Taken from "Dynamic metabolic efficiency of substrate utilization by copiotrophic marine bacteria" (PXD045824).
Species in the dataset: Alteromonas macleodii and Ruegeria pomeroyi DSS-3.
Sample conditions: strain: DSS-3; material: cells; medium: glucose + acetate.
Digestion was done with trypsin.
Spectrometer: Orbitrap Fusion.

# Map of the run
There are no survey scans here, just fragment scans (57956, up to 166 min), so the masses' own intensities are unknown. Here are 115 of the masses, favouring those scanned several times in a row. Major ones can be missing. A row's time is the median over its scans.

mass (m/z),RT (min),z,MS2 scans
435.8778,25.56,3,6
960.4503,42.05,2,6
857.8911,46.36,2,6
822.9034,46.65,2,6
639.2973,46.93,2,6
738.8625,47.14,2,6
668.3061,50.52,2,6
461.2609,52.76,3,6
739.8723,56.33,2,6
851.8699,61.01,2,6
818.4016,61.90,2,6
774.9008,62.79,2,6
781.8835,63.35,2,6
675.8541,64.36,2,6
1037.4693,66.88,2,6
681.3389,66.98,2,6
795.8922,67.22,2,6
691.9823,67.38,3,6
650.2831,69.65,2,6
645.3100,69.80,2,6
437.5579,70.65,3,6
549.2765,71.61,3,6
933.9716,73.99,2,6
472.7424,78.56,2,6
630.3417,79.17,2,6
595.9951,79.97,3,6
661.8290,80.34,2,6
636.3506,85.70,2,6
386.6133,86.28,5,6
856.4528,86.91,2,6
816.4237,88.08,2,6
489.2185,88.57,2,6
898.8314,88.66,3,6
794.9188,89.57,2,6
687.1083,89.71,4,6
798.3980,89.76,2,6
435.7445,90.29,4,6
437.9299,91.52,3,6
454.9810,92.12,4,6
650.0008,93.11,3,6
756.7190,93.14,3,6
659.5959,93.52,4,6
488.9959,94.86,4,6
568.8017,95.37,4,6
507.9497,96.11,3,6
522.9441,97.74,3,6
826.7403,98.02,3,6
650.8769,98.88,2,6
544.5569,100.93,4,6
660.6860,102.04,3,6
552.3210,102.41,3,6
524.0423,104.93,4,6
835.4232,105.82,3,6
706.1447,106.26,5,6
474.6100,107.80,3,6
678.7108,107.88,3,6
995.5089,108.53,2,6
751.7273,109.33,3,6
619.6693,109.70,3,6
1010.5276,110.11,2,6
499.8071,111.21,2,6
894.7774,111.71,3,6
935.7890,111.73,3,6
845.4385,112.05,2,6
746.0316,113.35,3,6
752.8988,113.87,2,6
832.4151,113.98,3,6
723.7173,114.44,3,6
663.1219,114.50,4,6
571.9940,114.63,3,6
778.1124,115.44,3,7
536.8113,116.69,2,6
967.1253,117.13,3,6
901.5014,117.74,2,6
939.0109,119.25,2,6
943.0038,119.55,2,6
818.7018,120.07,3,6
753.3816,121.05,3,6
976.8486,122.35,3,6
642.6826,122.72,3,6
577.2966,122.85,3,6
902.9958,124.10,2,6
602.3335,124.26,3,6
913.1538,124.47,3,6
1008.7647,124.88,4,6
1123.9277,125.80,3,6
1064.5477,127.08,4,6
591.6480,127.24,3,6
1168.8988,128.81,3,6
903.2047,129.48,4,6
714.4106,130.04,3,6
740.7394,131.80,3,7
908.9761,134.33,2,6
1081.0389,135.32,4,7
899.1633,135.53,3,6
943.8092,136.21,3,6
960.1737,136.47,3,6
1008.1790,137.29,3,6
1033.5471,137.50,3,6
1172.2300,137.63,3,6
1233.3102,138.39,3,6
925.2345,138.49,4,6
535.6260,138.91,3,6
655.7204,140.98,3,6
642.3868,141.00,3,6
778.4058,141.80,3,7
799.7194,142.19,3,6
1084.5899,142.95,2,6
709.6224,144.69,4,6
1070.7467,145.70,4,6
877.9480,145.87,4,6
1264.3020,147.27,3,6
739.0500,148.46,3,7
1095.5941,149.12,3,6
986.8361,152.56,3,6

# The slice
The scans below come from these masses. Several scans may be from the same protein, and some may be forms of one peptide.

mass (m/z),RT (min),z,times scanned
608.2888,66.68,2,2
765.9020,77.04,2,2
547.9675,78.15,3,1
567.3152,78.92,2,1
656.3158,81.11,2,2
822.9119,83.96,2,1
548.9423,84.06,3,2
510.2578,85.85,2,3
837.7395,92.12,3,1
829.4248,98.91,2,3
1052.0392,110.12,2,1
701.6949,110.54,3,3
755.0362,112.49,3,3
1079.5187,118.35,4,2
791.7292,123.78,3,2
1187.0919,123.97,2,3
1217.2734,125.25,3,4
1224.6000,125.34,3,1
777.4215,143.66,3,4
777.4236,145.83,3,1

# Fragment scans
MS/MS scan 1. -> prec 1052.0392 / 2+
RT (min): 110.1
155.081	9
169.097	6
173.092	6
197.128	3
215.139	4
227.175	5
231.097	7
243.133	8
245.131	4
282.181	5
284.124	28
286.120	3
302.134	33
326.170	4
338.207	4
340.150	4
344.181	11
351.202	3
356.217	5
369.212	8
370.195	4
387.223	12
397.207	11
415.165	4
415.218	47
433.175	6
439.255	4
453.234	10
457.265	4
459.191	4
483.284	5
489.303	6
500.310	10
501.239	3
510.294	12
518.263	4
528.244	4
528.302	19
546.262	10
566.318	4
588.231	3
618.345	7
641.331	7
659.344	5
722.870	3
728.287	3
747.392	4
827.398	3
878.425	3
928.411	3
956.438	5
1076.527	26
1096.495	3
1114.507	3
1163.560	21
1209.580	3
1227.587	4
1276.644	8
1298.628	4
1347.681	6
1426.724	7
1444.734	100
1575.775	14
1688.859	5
Labelled peaks:
- 489.303: y5
- 618.345: y6 +E
- 747.392: y7 +E
- 878.425: y8 +M
- 1076.527: y10 +PT
- 1163.560: y11 +S
- 1276.644: y12 +L
- 1347.681: y13 +A
- 1444.734: y14 +P
- 722.870: y14^2+
- 1575.775: y15 +M
- 1688.859: y16 +L
- 173.092: b2 +AT
- 302.134: b3 +E
- 415.218: b4 +I
- 528.302: b5 +L
- 659.344: b6 +M
- 1426.724: y14-H2O
- 155.081: b2-H2O
- 284.124: b3-H2O
- 397.207: b4-H2O
- 510.294: b5-H2O
- 641.331: b6-H2O
- 387.223: a4
- 500.310: a5
- 169.097: internal-PA
- 197.128: internal-TL-H2O
- 215.139: internal-TL
- 227.175: internal-IL
- 231.097: internal-TE
- 243.133: internal-EI
- 245.131: internal-LM
- 282.181: internal-PAL
- 326.170: internal-TEI-H2O
- 338.207: internal-EIL-H2O
- 344.181: internal-TEI
- 356.217: internal-EIL
- 369.212: internal-PALS
- 457.265: internal-TEIL
- 459.191: internal-PTME
- 588.231: internal-PTMEE
Sequence: ATEILMPALSPTMEEGTLAK
Est. probability: 99%
Source protein: Pyruvate dehydrogenase E1 component subunit beta (pdhB, Q5LR88)

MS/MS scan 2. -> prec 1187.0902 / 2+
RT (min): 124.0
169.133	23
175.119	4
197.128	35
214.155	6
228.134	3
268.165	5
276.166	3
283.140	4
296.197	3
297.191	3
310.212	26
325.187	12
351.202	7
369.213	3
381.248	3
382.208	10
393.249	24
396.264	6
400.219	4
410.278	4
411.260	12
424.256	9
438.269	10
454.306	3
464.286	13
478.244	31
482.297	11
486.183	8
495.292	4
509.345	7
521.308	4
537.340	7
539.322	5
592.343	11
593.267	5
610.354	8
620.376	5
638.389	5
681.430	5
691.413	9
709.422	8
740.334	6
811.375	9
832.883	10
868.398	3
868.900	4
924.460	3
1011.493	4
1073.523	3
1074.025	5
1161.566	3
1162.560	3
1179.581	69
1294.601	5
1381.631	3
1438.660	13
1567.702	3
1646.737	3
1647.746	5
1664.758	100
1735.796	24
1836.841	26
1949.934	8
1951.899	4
Labelled peaks:
- 175.119: y1 +R
- 276.166: y2 +T
- 478.244: y4 +AM
- 593.267: y5 +D
- 740.334: y6 +F
- 811.375: y7 +A
- 924.460: y8 +L
- 1011.493: y9 +S
- 1179.581: y11 +PA
- 1294.601: y12 +D
- 1381.631: y13 +S
- 1438.660: y14 +G
- 1567.702: y15 +E
- 1664.758: y16 +P
- 832.883: y16^2+
- 1735.796: y17 +A
- 868.398: y17^2+
- 1836.841: y18 +T
- 1949.934: y19 +L
- 1073.523: y21^2+ +PV
- 228.134: b3 +AGV
- 325.187: b4 +P
- 424.256: b5 +V
- 537.340: b6 +L
- 638.389: b7 +T
- 709.422: b8 +A
- 1161.566: y11-H2O
- 1162.560: y11-NH3
- 1646.737: y16-H2O
- 620.376: b7-H2O
- 691.413: b8-H2O
- 297.191: a4
- 509.345: a6
- 681.430: a8
- 169.133: internal-VP-CO
- 197.128: internal-VP
- 296.197: internal-VPV
- 310.212: internal-PVL
- 369.213: internal-PASL
- 411.260: internal-PVLT
- 482.297: internal-PVLTA
- 486.183: internal-PEGSD
- 868.900: y17^2+ 13C
- 1074.025: y21^2+ 13C
- 1647.746: y16-H2O 13C
Sequence: AGVPVLTAPEGSDPASLAFDAMTR
Est. probability: 99%
Source protein: Signal recognition particle receptor FtsY (ftsY, Q5LTS4)

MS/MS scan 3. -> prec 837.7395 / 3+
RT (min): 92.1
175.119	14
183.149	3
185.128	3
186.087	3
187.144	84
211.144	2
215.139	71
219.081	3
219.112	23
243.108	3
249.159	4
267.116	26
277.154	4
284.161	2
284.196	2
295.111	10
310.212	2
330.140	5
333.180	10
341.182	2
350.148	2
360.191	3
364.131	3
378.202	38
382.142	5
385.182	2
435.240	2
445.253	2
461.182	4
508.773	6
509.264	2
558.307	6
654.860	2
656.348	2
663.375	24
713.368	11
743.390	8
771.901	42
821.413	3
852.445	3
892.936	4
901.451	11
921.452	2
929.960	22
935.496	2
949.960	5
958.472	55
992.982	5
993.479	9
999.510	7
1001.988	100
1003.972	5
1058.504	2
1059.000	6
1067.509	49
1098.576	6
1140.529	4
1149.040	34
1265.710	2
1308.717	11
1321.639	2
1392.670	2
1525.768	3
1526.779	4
Labelled peaks:
- 175.119: y1 +R
- 445.253: y5
- 656.348: y7 +PN
- 713.368: y8 +G
- 435.240: y9^2+ +R
- 508.773: y10^2+ +F
- 558.307: y11^2+ +V
- 663.375: y13^2+ +PI
- 743.390: y14^2+ +C[+57.0215]
- 771.901: y15^2+ +G
- 901.451: y17^2+ +QM
- 929.960: y18^2+ +G
- 958.472: y19^2+ +G
- 1001.988: y20^2+ +S
- 1067.509: y21^2+ +M
- 1149.040: y22^2+ +Y
- 215.139: b2 +TL
- 378.202: b3 +Y
- 852.445: y9-NH3
- 999.510: y10-NH3
- 1098.576: y11-NH3
- 1308.717: y13-NH3
- 654.860: y13-NH3^2+
- 1525.768: y15-NH3
- 892.936: y17-NH3^2+
- 921.452: y18-NH3^2+
- 949.960: y19-NH3^2+
- 992.982: y20-H2O^2+
- 993.479: y20-NH3^2+
- 1058.504: y21-H2O^2+
- 1059.000: y21-NH3^2+
- 1140.529: y22-NH3^2+
- 360.191: b3-H2O
- 187.144: a2
- 183.149: internal-PI-CO
- 186.087: internal-GQ
- 211.144: internal-PI
- 219.081: internal-MS
- 243.108: internal-GGQ
- 249.159: internal-LY-CO
- 267.116: internal-YM-CO
- 277.154: internal-LY
- 295.111: internal-YM
- 310.212: internal-PIV
- 330.140: internal-SGGQ
- 364.131: internal-YMS-H2O
- 382.142: internal-YMS
- 1526.779: y15-NH3 13C
Sequence: TLYMSGGQMGC[+57.0215]PIVFRGPNGAAAR
Est. probability: 99%
Source protein: Pyruvate dehydrogenase E1 component subunit beta (pdhB, Q5LR88)

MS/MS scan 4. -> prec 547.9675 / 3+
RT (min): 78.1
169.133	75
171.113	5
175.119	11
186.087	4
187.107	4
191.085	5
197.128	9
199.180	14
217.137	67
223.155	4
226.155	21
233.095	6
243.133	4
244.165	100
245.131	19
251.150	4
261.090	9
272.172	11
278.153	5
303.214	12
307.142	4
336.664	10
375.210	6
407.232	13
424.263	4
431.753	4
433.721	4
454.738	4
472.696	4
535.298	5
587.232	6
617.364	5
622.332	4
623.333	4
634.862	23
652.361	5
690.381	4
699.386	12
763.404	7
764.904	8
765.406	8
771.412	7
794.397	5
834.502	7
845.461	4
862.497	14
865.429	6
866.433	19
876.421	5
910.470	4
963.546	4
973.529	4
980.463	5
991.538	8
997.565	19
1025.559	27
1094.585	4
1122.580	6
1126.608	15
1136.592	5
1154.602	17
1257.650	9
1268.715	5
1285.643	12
Labelled peaks:
- 244.165: y2 +PK
- 407.232: y3 +Y
- 617.364: y5 +PL
- 845.461: y7 +PM
- 1268.715: y11
- 634.862: y11^2+
- 699.386: y12^2+ +E
- 764.904: y13^2+ +M
- 245.131: b2 +IM
- 1122.580: b10
- 226.155: y2-H2O
- 690.381: y12-H2O^2+
- 217.137: a2
- 1094.585: a10
- 424.263: internal-PVAR
- 652.361: internal-PVARPM
- 765.406: y13^2+ 13C
Sequence: IMEPVARPMPLYPK
Est. probability: 99%
Source protein: Signal recognition particle receptor FtsY (ftsY, Q5LTS4)

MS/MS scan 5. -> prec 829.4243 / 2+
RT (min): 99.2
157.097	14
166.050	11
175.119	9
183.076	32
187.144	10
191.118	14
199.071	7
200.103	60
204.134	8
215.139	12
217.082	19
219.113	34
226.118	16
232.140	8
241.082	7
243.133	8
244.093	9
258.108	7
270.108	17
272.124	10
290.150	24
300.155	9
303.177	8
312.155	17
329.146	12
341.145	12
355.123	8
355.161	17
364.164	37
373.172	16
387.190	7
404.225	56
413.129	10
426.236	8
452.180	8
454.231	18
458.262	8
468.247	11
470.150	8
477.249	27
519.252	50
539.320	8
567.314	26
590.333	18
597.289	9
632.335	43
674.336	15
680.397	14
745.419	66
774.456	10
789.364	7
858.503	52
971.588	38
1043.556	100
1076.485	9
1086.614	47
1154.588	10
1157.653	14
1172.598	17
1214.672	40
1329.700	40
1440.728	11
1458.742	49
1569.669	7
Labelled peaks:
- 175.119: y1 +R
- 232.140: y2 +G
- 303.177: y3 +A
- 404.225: y4 +T
- 519.252: y5 +D
- 632.335: y6 +I
- 745.419: y7 +L
- 858.503: y8 +L
- 971.588: y9 +L
- 1086.614: y10 +D
- 1157.653: y11 +A
- 1214.672: y12 +G
- 1329.700: y13 +D
- 1458.742: y14 +E
- 200.103: b2 +AQ
- 329.146: b3 +E
- 1440.728: y14-H2O
- 183.076: b2-NH3
- 199.071: internal-DT-H2O
- 217.082: internal-DT
- 244.093: internal-DGA
- 258.108: internal-QE
- 300.155: internal-ADL
Sequence: AQEDGADLLLIDTAGR
Est. probability: 99%
Source protein: Signal recognition particle receptor FtsY (ftsY, Q5LTS4)
Likely interfering peptide: GVDTLEPGDALLIC[+57.0215]GK, charge 2, m/z 829.43; its peaks: b2 157.097, y2 204.134, b3 272.124, y3 364.164, b4 373.172, y4 477.249, y5 590.333, y7 774.456, y10 1043.556, y11 1172.598

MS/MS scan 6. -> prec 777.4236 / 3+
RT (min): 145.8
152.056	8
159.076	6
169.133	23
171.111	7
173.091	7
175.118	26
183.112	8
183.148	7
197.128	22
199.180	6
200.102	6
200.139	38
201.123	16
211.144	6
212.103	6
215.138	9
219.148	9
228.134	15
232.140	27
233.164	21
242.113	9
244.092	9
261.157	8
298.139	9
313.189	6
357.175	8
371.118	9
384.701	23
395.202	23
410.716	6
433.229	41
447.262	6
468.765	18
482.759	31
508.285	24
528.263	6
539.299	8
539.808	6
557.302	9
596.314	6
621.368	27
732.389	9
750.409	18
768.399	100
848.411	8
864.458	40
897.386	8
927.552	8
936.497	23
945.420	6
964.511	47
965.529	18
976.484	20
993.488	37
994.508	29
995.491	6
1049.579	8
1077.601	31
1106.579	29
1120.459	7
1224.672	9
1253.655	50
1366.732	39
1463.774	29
Labelled peaks:
- 175.118: y1 +R
- 232.140: y2 +G
- 395.202: y3 +Y
- 508.285: y4 +L
- 621.368: y5 +I
- 750.409: y6 +E
- 864.458: y7 +N
- 993.488: y8 +E
- 1106.579: y9 +L
- 1253.655: y10 +F
- 1366.732: y11 +I
- 173.091: b2 +TA
- 557.302: b5 +IRD
- 768.399: b7 +PN
- 384.701: b7^2+
- 433.229: b8^2+ +P
- 964.511: b9 +V
- 482.759: b9^2+
- 1077.601: b10 +I
- 539.299: b10^2+
- 1224.672: b11 +F
- 976.484: y8-NH3
- 848.411: b8-NH3
- 169.133: internal-PV-CO
- 197.128: internal-PV
- 212.103: internal-PN
- 233.164: internal-IF-CO
- 244.092: internal-EN
- 261.157: internal-IF
- 357.175: internal-LEN
Sequence: TAIRDPNPVIFLENEILYGR
Est. probability: 99%
Source protein: Pyruvate dehydrogenase E1 component subunit beta (pdhB, Q5LR88)

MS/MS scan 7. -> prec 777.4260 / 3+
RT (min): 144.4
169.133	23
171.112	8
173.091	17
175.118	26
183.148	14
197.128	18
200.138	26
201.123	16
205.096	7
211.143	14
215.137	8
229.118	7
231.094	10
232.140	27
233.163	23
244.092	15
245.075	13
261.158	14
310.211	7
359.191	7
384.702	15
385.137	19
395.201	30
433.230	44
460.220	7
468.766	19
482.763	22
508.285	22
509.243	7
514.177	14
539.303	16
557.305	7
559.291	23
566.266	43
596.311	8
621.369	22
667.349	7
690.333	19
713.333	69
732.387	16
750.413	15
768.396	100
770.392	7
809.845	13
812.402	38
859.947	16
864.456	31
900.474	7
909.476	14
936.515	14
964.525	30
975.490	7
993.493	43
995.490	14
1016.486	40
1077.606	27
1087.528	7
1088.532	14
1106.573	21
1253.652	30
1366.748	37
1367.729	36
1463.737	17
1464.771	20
The same precursor as scan 6. Shared peaks include scan 6's y4, y5, y6, y7, y8, y9, y10 and y11.
Labelled peaks:
- 175.118: y1 +R
- 232.140: y2 +G
- 395.201: y3 +Y
- 508.285: y4 +L
- 621.369: y5 +I
- 750.413: y6 +E
- 864.456: y7 +N
- 993.493: y8 +E
- 1106.573: y9 +L
- 1253.652: y10 +F
- 1366.748: y11 +I
- 173.091: b2 +TA
- 557.305: b5 +IRD
- 768.396: b7 +PN
- 384.702: b7^2+
- 433.230: b8^2+ +P
- 964.525: b9 +V
- 482.763: b9^2+
- 1077.606: b10 +I
- 539.303: b10^2+
- 975.490: y8-H2O
- 169.133: internal-PV-CO
- 197.128: internal-PV
- 233.163: internal-IF-CO
- 244.092: internal-EN
- 261.158: internal-IF
- 310.211: internal-PVI
Sequence: TAIRDPNPVIFLENEILYGR
Est. probability: 90%
Source protein: Pyruvate dehydrogenase E1 component subunit beta (pdhB, Q5LR88)

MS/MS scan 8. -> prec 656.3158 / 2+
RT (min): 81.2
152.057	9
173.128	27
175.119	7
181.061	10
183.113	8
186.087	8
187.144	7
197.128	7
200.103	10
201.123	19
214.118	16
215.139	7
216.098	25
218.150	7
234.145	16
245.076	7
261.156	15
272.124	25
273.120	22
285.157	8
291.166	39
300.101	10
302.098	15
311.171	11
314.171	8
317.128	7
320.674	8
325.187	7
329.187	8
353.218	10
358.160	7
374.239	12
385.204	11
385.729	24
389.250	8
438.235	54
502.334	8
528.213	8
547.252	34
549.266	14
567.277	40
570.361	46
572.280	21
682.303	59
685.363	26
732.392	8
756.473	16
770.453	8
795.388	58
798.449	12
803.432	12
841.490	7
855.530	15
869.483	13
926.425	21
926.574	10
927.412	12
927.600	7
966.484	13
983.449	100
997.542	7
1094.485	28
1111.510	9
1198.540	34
Labelled peaks:
- 234.145: y2 +SK
- 291.166: y3 +G
- 438.235: y4 +F
- 567.277: y5 +E
- 682.303: y6 +D
- 795.388: y7 +L
- 926.425: y8 +M
- 983.449: y9 +G
- 1111.510: y10 +Q
- 1198.540: y11 +S
- 201.123: b2 +IS
- 549.266: y5-H2O
- 1094.485: y10-NH3
- 547.252: y10-H2O^2+
- 183.113: b2-H2O
- 311.171: b3-H2O
- 173.128: a2
- 186.087: internal-QG
- 216.098: internal-SQ
- 245.076: internal-DE
- 273.120: internal-SQG
- 317.128: internal-QGM
- 358.160: internal-LDE
Sequence: ISQGMLDEFGSK
Est. probability: 99%
Source protein: Pyruvate dehydrogenase E1 component subunit beta (pdhB, Q5LR88)

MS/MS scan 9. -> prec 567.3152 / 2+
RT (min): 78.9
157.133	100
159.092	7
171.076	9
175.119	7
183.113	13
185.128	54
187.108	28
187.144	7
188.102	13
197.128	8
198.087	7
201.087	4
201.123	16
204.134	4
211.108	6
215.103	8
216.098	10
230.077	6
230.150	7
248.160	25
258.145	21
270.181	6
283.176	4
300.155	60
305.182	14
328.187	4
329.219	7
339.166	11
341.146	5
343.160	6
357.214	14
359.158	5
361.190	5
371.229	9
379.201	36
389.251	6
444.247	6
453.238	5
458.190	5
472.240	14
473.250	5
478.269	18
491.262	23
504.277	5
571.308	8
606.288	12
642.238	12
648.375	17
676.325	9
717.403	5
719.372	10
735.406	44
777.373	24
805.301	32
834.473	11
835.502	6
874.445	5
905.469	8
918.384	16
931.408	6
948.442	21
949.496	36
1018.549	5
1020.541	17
Labelled peaks:
- 248.160: y2 +TK
- 379.201: y3 +M
- 478.269: y4 +V
- 648.375: y6 +GL
- 735.406: y7 +S
- 834.473: y8 +V
- 949.496: y9 +D
- 1020.541: y10 +A
- 185.128: b2 +LA
- 300.155: b3 +D
- 230.150: y2-H2O
- 361.190: y3-H2O
- 717.403: y7-H2O
- 157.133: a2
- 187.108: internal-VS
- 215.103: internal-DV
- 258.145: internal-SGL
- 270.181: internal-GLV
- 357.214: internal-VSGL
- 359.158: internal-DVSG
Sequence: LADVSGLVMTK
Est. probability: 99%
Source protein: Signal recognition particle receptor FtsY (ftsY, Q5LTS4)
Likely interfering peptide: ALNDLDWGTK, charge 2, m/z 566.78; its peaks: y3 305.182, y4 491.262, y5 606.288, y6 719.372, y8 948.442

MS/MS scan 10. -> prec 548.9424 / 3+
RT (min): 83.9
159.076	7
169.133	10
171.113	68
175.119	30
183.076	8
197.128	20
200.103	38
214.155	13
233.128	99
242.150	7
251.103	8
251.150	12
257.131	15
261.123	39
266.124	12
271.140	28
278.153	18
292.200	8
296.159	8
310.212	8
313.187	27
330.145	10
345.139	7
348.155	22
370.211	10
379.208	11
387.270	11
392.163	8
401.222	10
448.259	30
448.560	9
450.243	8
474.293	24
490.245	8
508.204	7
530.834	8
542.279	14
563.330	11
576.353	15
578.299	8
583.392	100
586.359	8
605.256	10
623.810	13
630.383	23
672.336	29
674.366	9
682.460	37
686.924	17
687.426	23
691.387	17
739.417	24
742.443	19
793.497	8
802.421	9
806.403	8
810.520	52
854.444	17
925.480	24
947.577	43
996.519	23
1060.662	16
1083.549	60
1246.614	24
Labelled peaks:
- 278.153: y2 +MK
- 448.259: y4 +GL
- 576.353: y5 +K
- 739.417: y6 +Y
- 370.211: y6^2+
- 854.444: y7 +D
- 925.480: y8 +A
- 996.519: y9 +A
- 1083.549: y10 +S
- 542.279: y10^2+
- 1246.614: y11 +Y
- 623.810: y11^2+
- 672.336: y12^2+ +P
- 448.560: y12^3+
- 171.113: b2 +VA
- 261.123: y2-NH3
- 490.245: y9-NH3^2+
- 330.145: internal-PYS-H2O
- 345.139: internal-SAAD
- 348.155: internal-PYS
- 392.163: internal-MPY
- 605.256: internal-PYSAAD
Sequence: VAMPYSAADYKGLMK
Est. probability: 99%
Source protein: Pyruvate dehydrogenase E1 component subunit beta (pdhB, Q5LR88)
Likely interfering peptide: AAQLAQLHQVPVLVR, charge 3, m/z 548.33; its peaks: y1 175.119, b3 271.140, y3 387.270, y5 583.392, y6 682.460, y7 810.520, y8 947.577, y9 1060.662

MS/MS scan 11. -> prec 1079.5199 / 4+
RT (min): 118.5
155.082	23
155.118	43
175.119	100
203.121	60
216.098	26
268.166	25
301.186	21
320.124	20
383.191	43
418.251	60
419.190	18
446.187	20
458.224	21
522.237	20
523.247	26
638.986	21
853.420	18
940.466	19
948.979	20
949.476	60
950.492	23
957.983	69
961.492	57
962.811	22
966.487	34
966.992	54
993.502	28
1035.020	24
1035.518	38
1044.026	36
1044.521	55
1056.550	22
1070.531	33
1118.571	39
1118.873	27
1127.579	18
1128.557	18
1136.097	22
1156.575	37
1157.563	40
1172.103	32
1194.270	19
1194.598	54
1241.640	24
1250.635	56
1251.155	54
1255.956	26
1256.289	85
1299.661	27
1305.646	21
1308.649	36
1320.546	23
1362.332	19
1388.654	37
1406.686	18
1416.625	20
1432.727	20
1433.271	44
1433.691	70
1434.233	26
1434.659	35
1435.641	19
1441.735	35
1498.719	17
Labelled peaks: nothing assigned
Sequence: unassigned

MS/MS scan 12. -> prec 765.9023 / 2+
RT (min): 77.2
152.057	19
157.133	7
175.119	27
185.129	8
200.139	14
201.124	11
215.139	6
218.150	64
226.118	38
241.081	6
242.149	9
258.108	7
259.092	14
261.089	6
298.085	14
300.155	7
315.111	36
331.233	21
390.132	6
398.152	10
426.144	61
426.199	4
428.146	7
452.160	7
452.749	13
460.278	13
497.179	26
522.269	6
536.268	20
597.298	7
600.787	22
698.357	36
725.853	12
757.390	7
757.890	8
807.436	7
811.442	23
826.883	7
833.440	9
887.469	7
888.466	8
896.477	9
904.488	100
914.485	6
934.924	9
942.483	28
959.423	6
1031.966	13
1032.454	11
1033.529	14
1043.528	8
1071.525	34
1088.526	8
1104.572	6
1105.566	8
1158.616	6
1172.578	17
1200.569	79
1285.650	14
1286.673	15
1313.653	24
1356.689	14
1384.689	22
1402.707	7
Labelled peaks:
- 218.150: y2 +AK
- 331.233: y3 +L
- 460.278: y4 +E
- 833.440: y7 +LME
- 242.149: b2 +LQ
- 698.357: b6
- 811.442: b7 +L
- 942.483: b8 +M
- 1071.525: b9 +E
- 536.268: b9^2+
- 1200.569: b10 +E
- 600.787: b10^2+
- 1313.653: b11 +L
- 1384.689: b12 +A
- 200.139: y2-H2O
- 201.124: y2-NH3
- 914.485: a8
- 1043.528: a9
- 1172.578: a10
- 1285.650: a11
- 1356.689: a12
- 757.390: precursor-NH3^2+
- 300.155: internal-ADL
- 390.132: internal-MEE
- 757.890: precursor-NH3^2+ 13C
Sequence: LQNRADLMEELAK
Est. probability: 99%
Source protein: Signal recognition particle receptor FtsY (ftsY, Q5LTS4)

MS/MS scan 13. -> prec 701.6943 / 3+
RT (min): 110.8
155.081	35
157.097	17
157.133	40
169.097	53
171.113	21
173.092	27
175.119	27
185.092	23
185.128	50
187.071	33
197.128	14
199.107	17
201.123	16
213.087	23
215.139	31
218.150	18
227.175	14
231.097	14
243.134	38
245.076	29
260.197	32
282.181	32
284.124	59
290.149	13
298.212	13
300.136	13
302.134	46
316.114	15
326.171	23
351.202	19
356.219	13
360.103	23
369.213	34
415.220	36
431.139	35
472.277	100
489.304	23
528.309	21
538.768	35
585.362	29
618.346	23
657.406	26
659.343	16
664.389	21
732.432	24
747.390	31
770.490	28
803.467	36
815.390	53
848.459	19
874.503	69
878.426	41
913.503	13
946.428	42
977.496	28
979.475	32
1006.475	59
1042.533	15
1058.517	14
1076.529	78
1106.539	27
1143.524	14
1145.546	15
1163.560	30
The same neutral mass as scan 1, in a different charge state. The peaks in common include that scan's b4, b6, y5, y6, y7, y8, y10 and y11.
Labelled peaks:
- 218.150: y2 +AK
- 489.304: y5 +GTL
- 618.346: y6 +E
- 747.390: y7 +E
- 878.426: y8 +M
- 979.475: y9 +T
- 1076.529: y10 +P
- 538.768: y10^2+
- 1163.560: y11 +S
- 173.092: b2 +AT
- 302.134: b3 +E
- 415.220: b4 +I
- 659.343: b6 +LM
- 201.123: y2-NH3
- 472.277: y5-NH3
- 1058.517: y10-H2O
- 1145.546: y11-H2O
- 155.081: b2-H2O
- 284.124: b3-H2O
- 282.181: internal-PAL
- 300.136: internal-MPA
- 316.114: internal-EEG
- 356.219: internal-EIL
- 369.213: internal-PALS
Sequence: ATEILMPALSPTMEEGTLAK
Est. probability: 99%
Source protein: Pyruvate dehydrogenase E1 component subunit beta (pdhB, Q5LR88)

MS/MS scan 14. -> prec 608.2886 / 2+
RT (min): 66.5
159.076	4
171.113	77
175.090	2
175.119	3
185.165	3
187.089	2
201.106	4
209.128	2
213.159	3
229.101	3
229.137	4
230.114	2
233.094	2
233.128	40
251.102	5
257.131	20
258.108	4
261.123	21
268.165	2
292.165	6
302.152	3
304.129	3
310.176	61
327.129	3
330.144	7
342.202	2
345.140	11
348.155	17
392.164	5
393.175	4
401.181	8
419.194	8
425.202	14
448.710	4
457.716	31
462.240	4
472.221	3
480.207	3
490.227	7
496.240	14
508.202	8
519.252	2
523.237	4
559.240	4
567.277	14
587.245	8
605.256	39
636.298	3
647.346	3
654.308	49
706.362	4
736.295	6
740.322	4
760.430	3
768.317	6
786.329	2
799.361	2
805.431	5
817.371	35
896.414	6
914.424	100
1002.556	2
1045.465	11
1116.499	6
Compared with scan 10, the neutral mass is about 429.24 Da lighter. The peaks in common include that scan's b2. Moved by the same mass: scan 10's y6 to 310.176 (y2 here), y7 to 425.202 (y3 here), y8 to 496.240 (y4 here), y9 to 567.277 (y5 here), y10 to 654.308 (y6 here).
Labelled peaks:
- 310.176: y2 +YK
- 425.202: y3 +D
- 496.240: y4 +A
- 567.277: y5 +A
- 654.308: y6 +S
- 817.371: y7 +Y
- 914.424: y8 +P
- 457.716: y8^2+
- 1045.465: y9 +M
- 523.237: y9^2+
- 1116.499: y10 +A
- 171.113: b2 +VA
- 302.152: b3 +M
- 292.165: y2-H2O
- 636.298: y6-H2O
- 799.361: y7-H2O
- 896.414: y8-H2O
- 448.710: y8-H2O^2+
- 159.076: internal-SA
- 201.106: internal-MP-CO
- 229.101: internal-MP
- 230.114: internal-SAA
- 233.128: internal-PY-CO
- 251.102: internal-YS
- 258.108: internal-AAD
- 261.123: internal-PY
- 330.144: internal-PYS-H2O
- 345.140: internal-SAAD
- 348.155: internal-PYS
- 392.164: internal-MPY
- 393.175: internal-YSAA
- 419.194: internal-PYSA
- 490.227: internal-PYSAA
- 605.256: internal-PYSAAD
Sequence: VAMPYSAADYK
Est. probability: 99%
Source protein: Pyruvate dehydrogenase E1 component subunit beta (pdhB, Q5LR88)

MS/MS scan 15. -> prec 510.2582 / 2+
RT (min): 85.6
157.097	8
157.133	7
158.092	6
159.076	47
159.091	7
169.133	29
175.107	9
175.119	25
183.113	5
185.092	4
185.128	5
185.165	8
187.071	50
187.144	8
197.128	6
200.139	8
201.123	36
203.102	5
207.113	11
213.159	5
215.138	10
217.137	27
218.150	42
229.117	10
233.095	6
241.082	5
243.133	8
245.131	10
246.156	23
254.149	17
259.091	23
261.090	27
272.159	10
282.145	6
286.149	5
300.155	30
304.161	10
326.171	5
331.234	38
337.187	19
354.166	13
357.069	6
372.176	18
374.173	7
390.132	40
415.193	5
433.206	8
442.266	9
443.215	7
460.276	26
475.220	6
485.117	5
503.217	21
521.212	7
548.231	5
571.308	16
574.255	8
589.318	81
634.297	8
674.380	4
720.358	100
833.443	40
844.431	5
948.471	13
Relative to scan 12, this peptide measures about 511.29 Da lighter. The peaks in common include scan 12's y2, y3, y4 and y7. Moved by the same mass: scan 12's b6 to 187.071 (b2 here), b7 to 300.155 (b3 here).
Labelled peaks:
- 218.150: y2 +AK
- 331.234: y3 +L
- 460.276: y4 +E
- 589.318: y5 +E
- 720.358: y6 +M
- 833.443: y7 +L
- 948.471: y8 +D
- 187.071: b2 +AD
- 300.155: b3 +L
- 200.139: y2-H2O
- 201.123: y2-NH3
- 442.266: y4-H2O
- 571.308: y5-H2O
- 282.145: b3-H2O
- 159.076: a2
- 272.159: a3
- 157.133: internal-LA-CO
- 185.128: internal-LA
- 215.138: internal-EL-CO
- 217.137: internal-LM-CO
- 229.117: internal-DL
- 233.095: internal-ME-CO
- 241.082: internal-EE-H2O
- 243.133: internal-EL
- 245.131: internal-LM
- 259.091: internal-EE
- 261.090: internal-ME
- 354.166: internal-EEL-H2O
- 372.176: internal-EEL
- 374.173: internal-LME
- 390.132: internal-MEE
- 443.215: internal-EELA
- 503.217: internal-LMEE
Sequence: ADLMEELAK
Est. probability: 99%
Source protein: Signal recognition particle receptor FtsY (ftsY, Q5LTS4)

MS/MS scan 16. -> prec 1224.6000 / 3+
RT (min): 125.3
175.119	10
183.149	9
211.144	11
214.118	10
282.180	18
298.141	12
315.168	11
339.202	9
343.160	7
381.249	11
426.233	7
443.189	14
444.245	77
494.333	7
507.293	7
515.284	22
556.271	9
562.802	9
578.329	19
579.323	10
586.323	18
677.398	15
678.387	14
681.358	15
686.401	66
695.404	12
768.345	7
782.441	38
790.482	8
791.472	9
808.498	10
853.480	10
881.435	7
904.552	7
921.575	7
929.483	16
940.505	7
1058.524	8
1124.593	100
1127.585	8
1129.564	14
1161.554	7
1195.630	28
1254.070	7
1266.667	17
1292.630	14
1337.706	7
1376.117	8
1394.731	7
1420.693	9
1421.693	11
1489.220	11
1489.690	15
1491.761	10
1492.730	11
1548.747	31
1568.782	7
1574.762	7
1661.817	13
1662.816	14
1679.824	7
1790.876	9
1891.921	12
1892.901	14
Labelled peaks:
- 444.245: y4
- 515.284: y5 +A
- 586.323: y6 +A
- 782.441: y8 +PV
- 853.480: y9 +A
- 940.505: y10 +S
- 1124.593: y12 +PS
- 562.802: y12^2+
- 1195.630: y13 +A
- 1266.667: y14 +A
- 1337.706: y15 +A
- 1394.731: y16 +G
- 1568.782: y18 +SS
- 1254.070: y28^2+
- 1376.117: y30^2+ +ED
- 214.118: b2 +VN
- 315.168: b3 +T
- 695.404: b7
- 808.498: b8 +L
- 921.575: b9 +L
- 426.233: y4-H2O
- 298.141: b3-NH3
- 507.293: b5-H2O
- 578.329: b6-H2O
- 677.398: b7-H2O
- 678.387: b7-NH3
- 790.482: b8-H2O
- 791.472: b8-NH3
- 904.552: b9-NH3
- 1491.761: b15-H2O
- 183.149: internal-PI-CO
- 211.144: internal-PI
- 282.180: internal-PIA
- 339.202: internal-APVA
- 343.160: internal-APSS
- 381.249: internal-PIAV
- 494.333: internal-PIAVL
Sequence: VNTPIAVLLEDGESADDIASASSGAAAPSSAPVAAPAEK + a sodium ion in place of a proton (+21.982 Da) (site open)
Est. probability: 40%
Competing matches: something unlisted (60%)
Source protein: Pyruvate dehydrogenase E1 component subunit beta (pdhB, Q5LR88), if the peptide is right

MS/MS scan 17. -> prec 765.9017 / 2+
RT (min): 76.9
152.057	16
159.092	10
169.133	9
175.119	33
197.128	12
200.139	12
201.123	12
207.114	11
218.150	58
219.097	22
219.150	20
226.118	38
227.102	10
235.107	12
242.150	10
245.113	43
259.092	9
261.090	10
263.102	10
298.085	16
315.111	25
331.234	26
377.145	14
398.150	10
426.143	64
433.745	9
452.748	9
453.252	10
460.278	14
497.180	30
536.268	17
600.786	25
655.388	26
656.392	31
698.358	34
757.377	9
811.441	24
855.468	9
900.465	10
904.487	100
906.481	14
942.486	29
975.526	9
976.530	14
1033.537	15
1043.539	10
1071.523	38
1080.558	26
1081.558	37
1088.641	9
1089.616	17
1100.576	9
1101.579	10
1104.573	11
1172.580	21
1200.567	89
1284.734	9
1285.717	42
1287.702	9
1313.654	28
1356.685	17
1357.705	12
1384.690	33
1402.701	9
The same precursor as scan 12 and at about the same time. Shared peaks include scan 12's b9^2+, b10, b10^2+, b11, b12, y2, y3 and y4.
Labelled peaks:
- 218.150: y2 +AK
- 331.234: y3 +L
- 460.278: y4 +E
- 242.150: b2 +LQ
- 698.358: b6
- 811.441: b7 +L
- 942.486: b8 +M
- 1071.523: b9 +E
- 536.268: b9^2+
- 1200.567: b10 +E
- 600.786: b10^2+
- 1313.654: b11 +L
- 1384.690: b12 +A
- 200.139: y2-H2O
- 201.123: y2-NH3
- 1172.580: a10
Sequence: LQNRADLMEELAK
Est. probability: 99%
Source protein: Signal recognition particle receptor FtsY (ftsY, Q5LTS4)

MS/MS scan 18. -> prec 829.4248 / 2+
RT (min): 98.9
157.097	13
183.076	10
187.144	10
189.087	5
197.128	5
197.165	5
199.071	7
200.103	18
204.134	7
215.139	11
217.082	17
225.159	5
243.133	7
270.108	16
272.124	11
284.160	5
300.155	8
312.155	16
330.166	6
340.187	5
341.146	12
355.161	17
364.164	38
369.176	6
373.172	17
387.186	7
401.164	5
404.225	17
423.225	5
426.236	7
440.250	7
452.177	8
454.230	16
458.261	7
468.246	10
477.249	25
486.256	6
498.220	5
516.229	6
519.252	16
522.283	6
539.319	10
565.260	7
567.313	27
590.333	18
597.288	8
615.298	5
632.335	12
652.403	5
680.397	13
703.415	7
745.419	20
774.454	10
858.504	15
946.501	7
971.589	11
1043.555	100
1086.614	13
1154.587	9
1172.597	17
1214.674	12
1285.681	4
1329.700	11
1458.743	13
The same precursor as scan 5 and at about the same time. The peaks in common include that scan's y6, y7, y8, y9, y10, y12, y13 and y14.
Labelled peaks:
- 404.225: y4
- 519.252: y5 +D
- 632.335: y6 +I
- 745.419: y7 +L
- 858.504: y8 +L
- 971.589: y9 +L
- 1086.614: y10 +D
- 1214.674: y12 +GA
- 1329.700: y13 +D
- 1458.743: y14 +E
- 200.103: b2 +AQ
- 183.076: b2-NH3
- 300.155: internal-ADL
- 312.155: internal-IDT-H2O
- 330.166: internal-IDT
Sequence: AQEDGADLLLIDTAGR
Est. probability: 99%
Source protein: Signal recognition particle receptor FtsY (ftsY, Q5LTS4)
Likely interfering peptide: GVDTLEPGDALLIC[+57.0215]GK, charge 2, m/z 829.43; its peaks: b2 157.097, y2 204.134, b3 272.124, y3 364.164, b4 373.172, y4 477.249, b5 486.256, y5 590.333, b6 615.298, y6 703.415, y7 774.454, y9 946.501, y10 1043.555, y11 1172.597, y12 1285.681

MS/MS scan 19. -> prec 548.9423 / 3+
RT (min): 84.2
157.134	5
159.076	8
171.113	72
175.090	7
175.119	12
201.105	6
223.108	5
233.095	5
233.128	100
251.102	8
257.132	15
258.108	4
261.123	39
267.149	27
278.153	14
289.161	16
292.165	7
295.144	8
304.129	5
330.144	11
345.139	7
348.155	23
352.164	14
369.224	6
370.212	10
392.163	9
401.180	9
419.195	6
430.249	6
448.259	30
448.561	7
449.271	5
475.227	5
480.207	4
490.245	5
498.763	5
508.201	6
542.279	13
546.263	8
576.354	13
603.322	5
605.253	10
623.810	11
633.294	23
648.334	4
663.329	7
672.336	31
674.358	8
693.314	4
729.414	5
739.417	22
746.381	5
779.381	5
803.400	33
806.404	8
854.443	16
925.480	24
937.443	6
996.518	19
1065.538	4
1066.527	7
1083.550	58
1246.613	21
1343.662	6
Same precursor as scan 10 and at about the same time. Recurring here: that scan's y8, y9, y10, y10^2+, y11, y11^2+, y12^2+ and y12^3+.
Labelled peaks:
- 278.153: y2 +MK
- 448.259: y4 +GL
- 576.354: y5 +K
- 739.417: y6 +Y
- 370.212: y6^2+
- 854.443: y7 +D
- 925.480: y8 +A
- 996.518: y9 +A
- 498.763: y9^2+
- 1083.550: y10 +S
- 542.279: y10^2+
- 1246.613: y11 +Y
- 623.810: y11^2+
- 1343.662: y12 +P
- 672.336: y12^2+
- 448.561: y12^3+
- 171.113: b2 +VA
- 261.123: y2-NH3
- 430.249: y4-H2O
- 490.245: y9-NH3^2+
- 1065.538: y10-H2O
- 1066.527: y10-NH3
- 663.329: y12-H2O^2+
- 159.076: internal-SA
- 223.108: internal-YS-CO
- 251.102: internal-YS
- 258.108: internal-AAD
- 292.165: internal-YK
- 330.144: internal-PYS-H2O
- 345.139: internal-SAAD
- 348.155: internal-PYS
- 392.163: internal-MPY
- 419.195: internal-PYSA
- 605.253: internal-PYSAAD
Sequence: VAMPYSAADYKGLMK
Est. probability: 99%
Source protein: Pyruvate dehydrogenase E1 component subunit beta (pdhB, Q5LR88)

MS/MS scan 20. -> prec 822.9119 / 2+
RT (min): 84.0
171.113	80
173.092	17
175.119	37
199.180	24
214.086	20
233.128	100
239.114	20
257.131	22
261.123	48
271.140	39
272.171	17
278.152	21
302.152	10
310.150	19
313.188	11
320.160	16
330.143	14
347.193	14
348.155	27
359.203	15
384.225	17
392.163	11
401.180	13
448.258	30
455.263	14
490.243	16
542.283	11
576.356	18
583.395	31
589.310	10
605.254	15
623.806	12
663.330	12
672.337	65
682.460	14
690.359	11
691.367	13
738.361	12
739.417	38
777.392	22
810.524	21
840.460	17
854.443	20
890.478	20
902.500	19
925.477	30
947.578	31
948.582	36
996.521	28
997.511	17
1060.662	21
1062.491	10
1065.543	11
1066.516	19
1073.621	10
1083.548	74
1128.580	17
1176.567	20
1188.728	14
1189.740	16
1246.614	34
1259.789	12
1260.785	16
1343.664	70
Same neutral mass as scan 10, at another charge and at about the same time. The peaks in common include that scan's y7, y8, y9, y10, y10^2+, y11, y11^2+ and y12^2+.
Labelled peaks:
- 278.152: y2 +MK
- 448.258: y4 +GL
- 576.356: y5 +K
- 739.417: y6 +Y
- 854.443: y7 +D
- 925.477: y8 +A
- 996.521: y9 +A
- 1083.548: y10 +S
- 542.283: y10^2+
- 1246.614: y11 +Y
- 623.806: y11^2+
- 1343.664: y12 +P
- 672.337: y12^2+
- 171.113: b2 +VA
- 302.152: b3 +M
- 261.123: y2-NH3
- 1065.543: y10-H2O
- 1066.516: y10-NH3
- 663.330: y12-H2O^2+
- 330.143: internal-PYS-H2O
- 348.155: internal-PYS
- 392.163: internal-MPY
- 605.254: internal-PYSAAD
Sequence: VAMPYSAADYKGLMK
Est. probability: 99%
Source protein: Pyruvate dehydrogenase E1 component subunit beta (pdhB, Q5LR88)
Likely interfering peptide: AAQLAQLHQVPVLVR, charge 2, m/z 821.99; its peaks: y1 175.119, b3 271.140, b4 384.225, b5 455.263, y5 583.395, y6 682.460, y7 810.524, y8 947.578, y9 1060.662, y10 1188.728

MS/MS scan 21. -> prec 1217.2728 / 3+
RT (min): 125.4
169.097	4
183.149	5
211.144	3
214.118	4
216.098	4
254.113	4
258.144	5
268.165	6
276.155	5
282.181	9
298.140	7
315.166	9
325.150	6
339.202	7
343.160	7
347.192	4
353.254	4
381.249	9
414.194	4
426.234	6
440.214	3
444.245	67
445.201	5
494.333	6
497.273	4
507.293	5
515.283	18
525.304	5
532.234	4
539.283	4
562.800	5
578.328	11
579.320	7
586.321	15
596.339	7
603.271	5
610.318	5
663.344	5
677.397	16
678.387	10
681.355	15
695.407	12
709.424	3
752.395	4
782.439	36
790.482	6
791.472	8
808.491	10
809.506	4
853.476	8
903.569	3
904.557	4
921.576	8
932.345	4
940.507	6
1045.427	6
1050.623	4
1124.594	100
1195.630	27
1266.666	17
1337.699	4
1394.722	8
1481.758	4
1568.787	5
Labelled peaks:
- 276.155: y2 +EK
- 347.192: y3 +A
- 444.245: y4 +P
- 515.283: y5 +A
- 258.144: y5^2+
- 586.321: y6 +A
- 782.439: y8 +PV
- 853.476: y9 +A
- 940.507: y10 +S
- 1124.594: y12 +PS
- 562.800: y12^2+
- 1195.630: y13 +A
- 1266.666: y14 +A
- 1337.699: y15 +A
- 1394.722: y16 +G
- 1481.758: y17 +S
- 1568.787: y18 +S
- 214.118: b2 +VN
- 315.166: b3 +T
- 525.304: b5 +PI
- 596.339: b6 +A
- 695.407: b7 +V
- 808.491: b8 +L
- 921.576: b9 +L
- 1050.623: b10 +E
- 426.234: y4-H2O
- 497.273: y5-H2O
- 298.140: b3-NH3
- 507.293: b5-H2O
- 578.328: b6-H2O
- 677.397: b7-H2O
- 678.387: b7-NH3
- 790.482: b8-H2O
- 791.472: b8-NH3
- 903.569: b9-H2O
- 904.557: b9-NH3
- 169.097: internal-AP
- 183.149: internal-PI-CO
- 211.144: internal-PI
- 216.098: internal-NT
- 268.165: internal-APV
- 282.181: internal-PIA
- 339.202: internal-APVA
- 343.160: internal-APSS
- 381.249: internal-PIAV
- 440.214: internal-PSSAP
- 494.333: internal-PIAVL
- 539.283: internal-PSSAPV
Sequence: VNTPIAVLLEDGESADDIASASSGAAAPSSAPVAAPAEK
Est. probability: 99%
Source protein: Pyruvate dehydrogenase E1 component subunit beta (pdhB, Q5LR88)

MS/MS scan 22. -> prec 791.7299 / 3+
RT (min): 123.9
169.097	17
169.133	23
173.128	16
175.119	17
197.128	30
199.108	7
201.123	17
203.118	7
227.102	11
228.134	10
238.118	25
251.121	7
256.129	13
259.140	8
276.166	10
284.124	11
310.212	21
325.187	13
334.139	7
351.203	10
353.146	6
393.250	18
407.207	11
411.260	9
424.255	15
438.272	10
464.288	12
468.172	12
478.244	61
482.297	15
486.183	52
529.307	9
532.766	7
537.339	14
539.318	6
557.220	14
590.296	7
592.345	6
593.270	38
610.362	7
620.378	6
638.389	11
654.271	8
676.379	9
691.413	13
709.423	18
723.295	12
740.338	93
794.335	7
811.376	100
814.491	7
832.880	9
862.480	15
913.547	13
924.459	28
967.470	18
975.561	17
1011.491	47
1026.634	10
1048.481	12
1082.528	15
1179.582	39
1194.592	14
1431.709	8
Same neutral mass as scan 2, in a different charge state and at about the same time. The peaks in common include scan 2's y4, y5, y6, y7, y8, y9, y11 and y16^2+.
Labelled peaks:
- 175.119: y1 +R
- 276.166: y2 +T
- 407.207: y3 +M
- 478.244: y4 +A
- 593.270: y5 +D
- 740.338: y6 +F
- 811.376: y7 +A
- 924.459: y8 +L
- 1011.491: y9 +S
- 1082.528: y10 +A
- 1179.582: y11 +P
- 590.296: y11^2+
- 832.880: y16^2+
- 228.134: b3 +AGV
- 325.187: b4 +P
- 424.255: b5 +V
- 537.339: b6 +L
- 638.389: b7 +T
- 709.423: b8 +A
- 1194.592: b13
- 259.140: y2-NH3
- 532.766: y10-H2O^2+
- 620.378: b7-H2O
- 691.413: b8-H2O
- 1431.709: b16-H2O
- 169.097: internal-AP
- 169.133: internal-VP-CO
- 173.128: internal-SL-CO
- 197.128: internal-VP
- 199.108: internal-PE-CO
- 201.123: internal-SL
- 227.102: internal-PE
- 238.118: internal-PAS-H2O
- 256.129: internal-PAS
- 284.124: internal-PEG
- 310.212: internal-PVL
- 334.139: internal-AFD
- 411.260: internal-PVLT
- 482.297: internal-PVLTA
- 486.183: internal-PEGSD
Sequence: AGVPVLTAPEGSDPASLAFDAMTR
Est. probability: 99%
Source protein: Signal recognition particle receptor FtsY (ftsY, Q5LTS4)

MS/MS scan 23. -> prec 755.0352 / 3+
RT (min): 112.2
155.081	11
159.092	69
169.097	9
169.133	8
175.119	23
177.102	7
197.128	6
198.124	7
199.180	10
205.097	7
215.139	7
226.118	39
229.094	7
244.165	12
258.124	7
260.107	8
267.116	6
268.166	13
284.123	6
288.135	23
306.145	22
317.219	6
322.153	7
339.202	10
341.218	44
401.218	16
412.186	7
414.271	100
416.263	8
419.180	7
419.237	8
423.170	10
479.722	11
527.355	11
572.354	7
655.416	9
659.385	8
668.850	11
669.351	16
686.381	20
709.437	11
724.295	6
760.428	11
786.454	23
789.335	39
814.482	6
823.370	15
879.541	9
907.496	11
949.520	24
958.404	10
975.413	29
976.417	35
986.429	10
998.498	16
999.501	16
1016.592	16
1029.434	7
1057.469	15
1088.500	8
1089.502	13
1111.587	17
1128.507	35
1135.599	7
Labelled peaks:
- 317.219: y3 +GLK
- 414.271: y4 +P
- 527.355: y5 +I
- 655.416: y6 +Q
- 786.454: y7 +M
- 949.520: y8 +Y
- 1135.599: y9 +W
- 823.370: b8
- 412.186: b8^2+
- 986.429: b9 +Y
- 1057.469: b10 +A
- 1128.507: b11 +A
- 268.166: internal-IPG
- 306.145: internal-YAA
- 339.202: internal-QIP
- 423.170: internal-YMQ
- 159.092: W immonium
Sequence: VGAQHSQDYAAWYMQIPGLK
Est. probability: 99%
Source protein: Pyruvate dehydrogenase E1 component subunit beta (pdhB, Q5LR88)

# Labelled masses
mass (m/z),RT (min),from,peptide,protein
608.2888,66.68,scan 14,VAMPYSAADYK,pdhB
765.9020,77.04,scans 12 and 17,LQNRADLMEELAK,ftsY
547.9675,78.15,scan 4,IMEPVARPMPLYPK,ftsY
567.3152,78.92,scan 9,LADVSGLVMTK,ftsY
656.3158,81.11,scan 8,ISQGMLDEFGSK,pdhB
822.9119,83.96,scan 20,VAMPYSAADYKGLMK,pdhB
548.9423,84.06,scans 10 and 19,VAMPYSAADYKGLMK,pdhB
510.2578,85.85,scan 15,ADLMEELAK,ftsY
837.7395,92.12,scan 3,TLYMSGGQMGC[+57.0215]PIVFRGPNGAAAR,pdhB
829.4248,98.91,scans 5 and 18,AQEDGADLLLIDTAGR,ftsY
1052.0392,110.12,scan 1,ATEILMPALSPTMEEGTLAK,pdhB
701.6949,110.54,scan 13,ATEILMPALSPTMEEGTLAK,pdhB
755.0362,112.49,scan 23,VGAQHSQDYAAWYMQIPGLK,pdhB
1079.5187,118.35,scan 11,unknown,-
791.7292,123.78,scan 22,AGVPVLTAPEGSDPASLAFDAMTR,ftsY
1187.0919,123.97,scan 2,AGVPVLTAPEGSDPASLAFDAMTR,ftsY
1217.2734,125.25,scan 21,VNTPIAVLLEDGESADDIASASSGAAAPSSAPVAAPAEK,pdhB
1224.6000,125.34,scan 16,VNTPIAVLLEDGESADDIASASSGAAAPSSAPVAAPAEK + a sodium ion in place of a proton (+21.982 Da) (site open) (only a guess),"pdhB, if the peptide is right"
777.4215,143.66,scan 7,TAIRDPNPVIFLENEILYGR,pdhB
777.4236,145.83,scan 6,TAIRDPNPVIFLENEILYGR,pdhB

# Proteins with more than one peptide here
- Scans 1, 3, 6, 7, 8, 10, 13, 14, 19, 20, 21 and 23: 8 peptides of Pyruvate dehydrogenase E1 component subunit beta (pdhB, Q5LR88). These scans cover residues 2-21, 70-108, 173-184 and 234-312 of its 459 residues. Scan 16 may belong here too.
- Scans 2, 4, 5, 9, 12, 15, 17, 18 and 22: 6 peptides of Signal recognition particle receptor FtsY (ftsY, Q5LTS4). These scans cover residues 170-183, 239-291 and 329-339 of its 390 residues.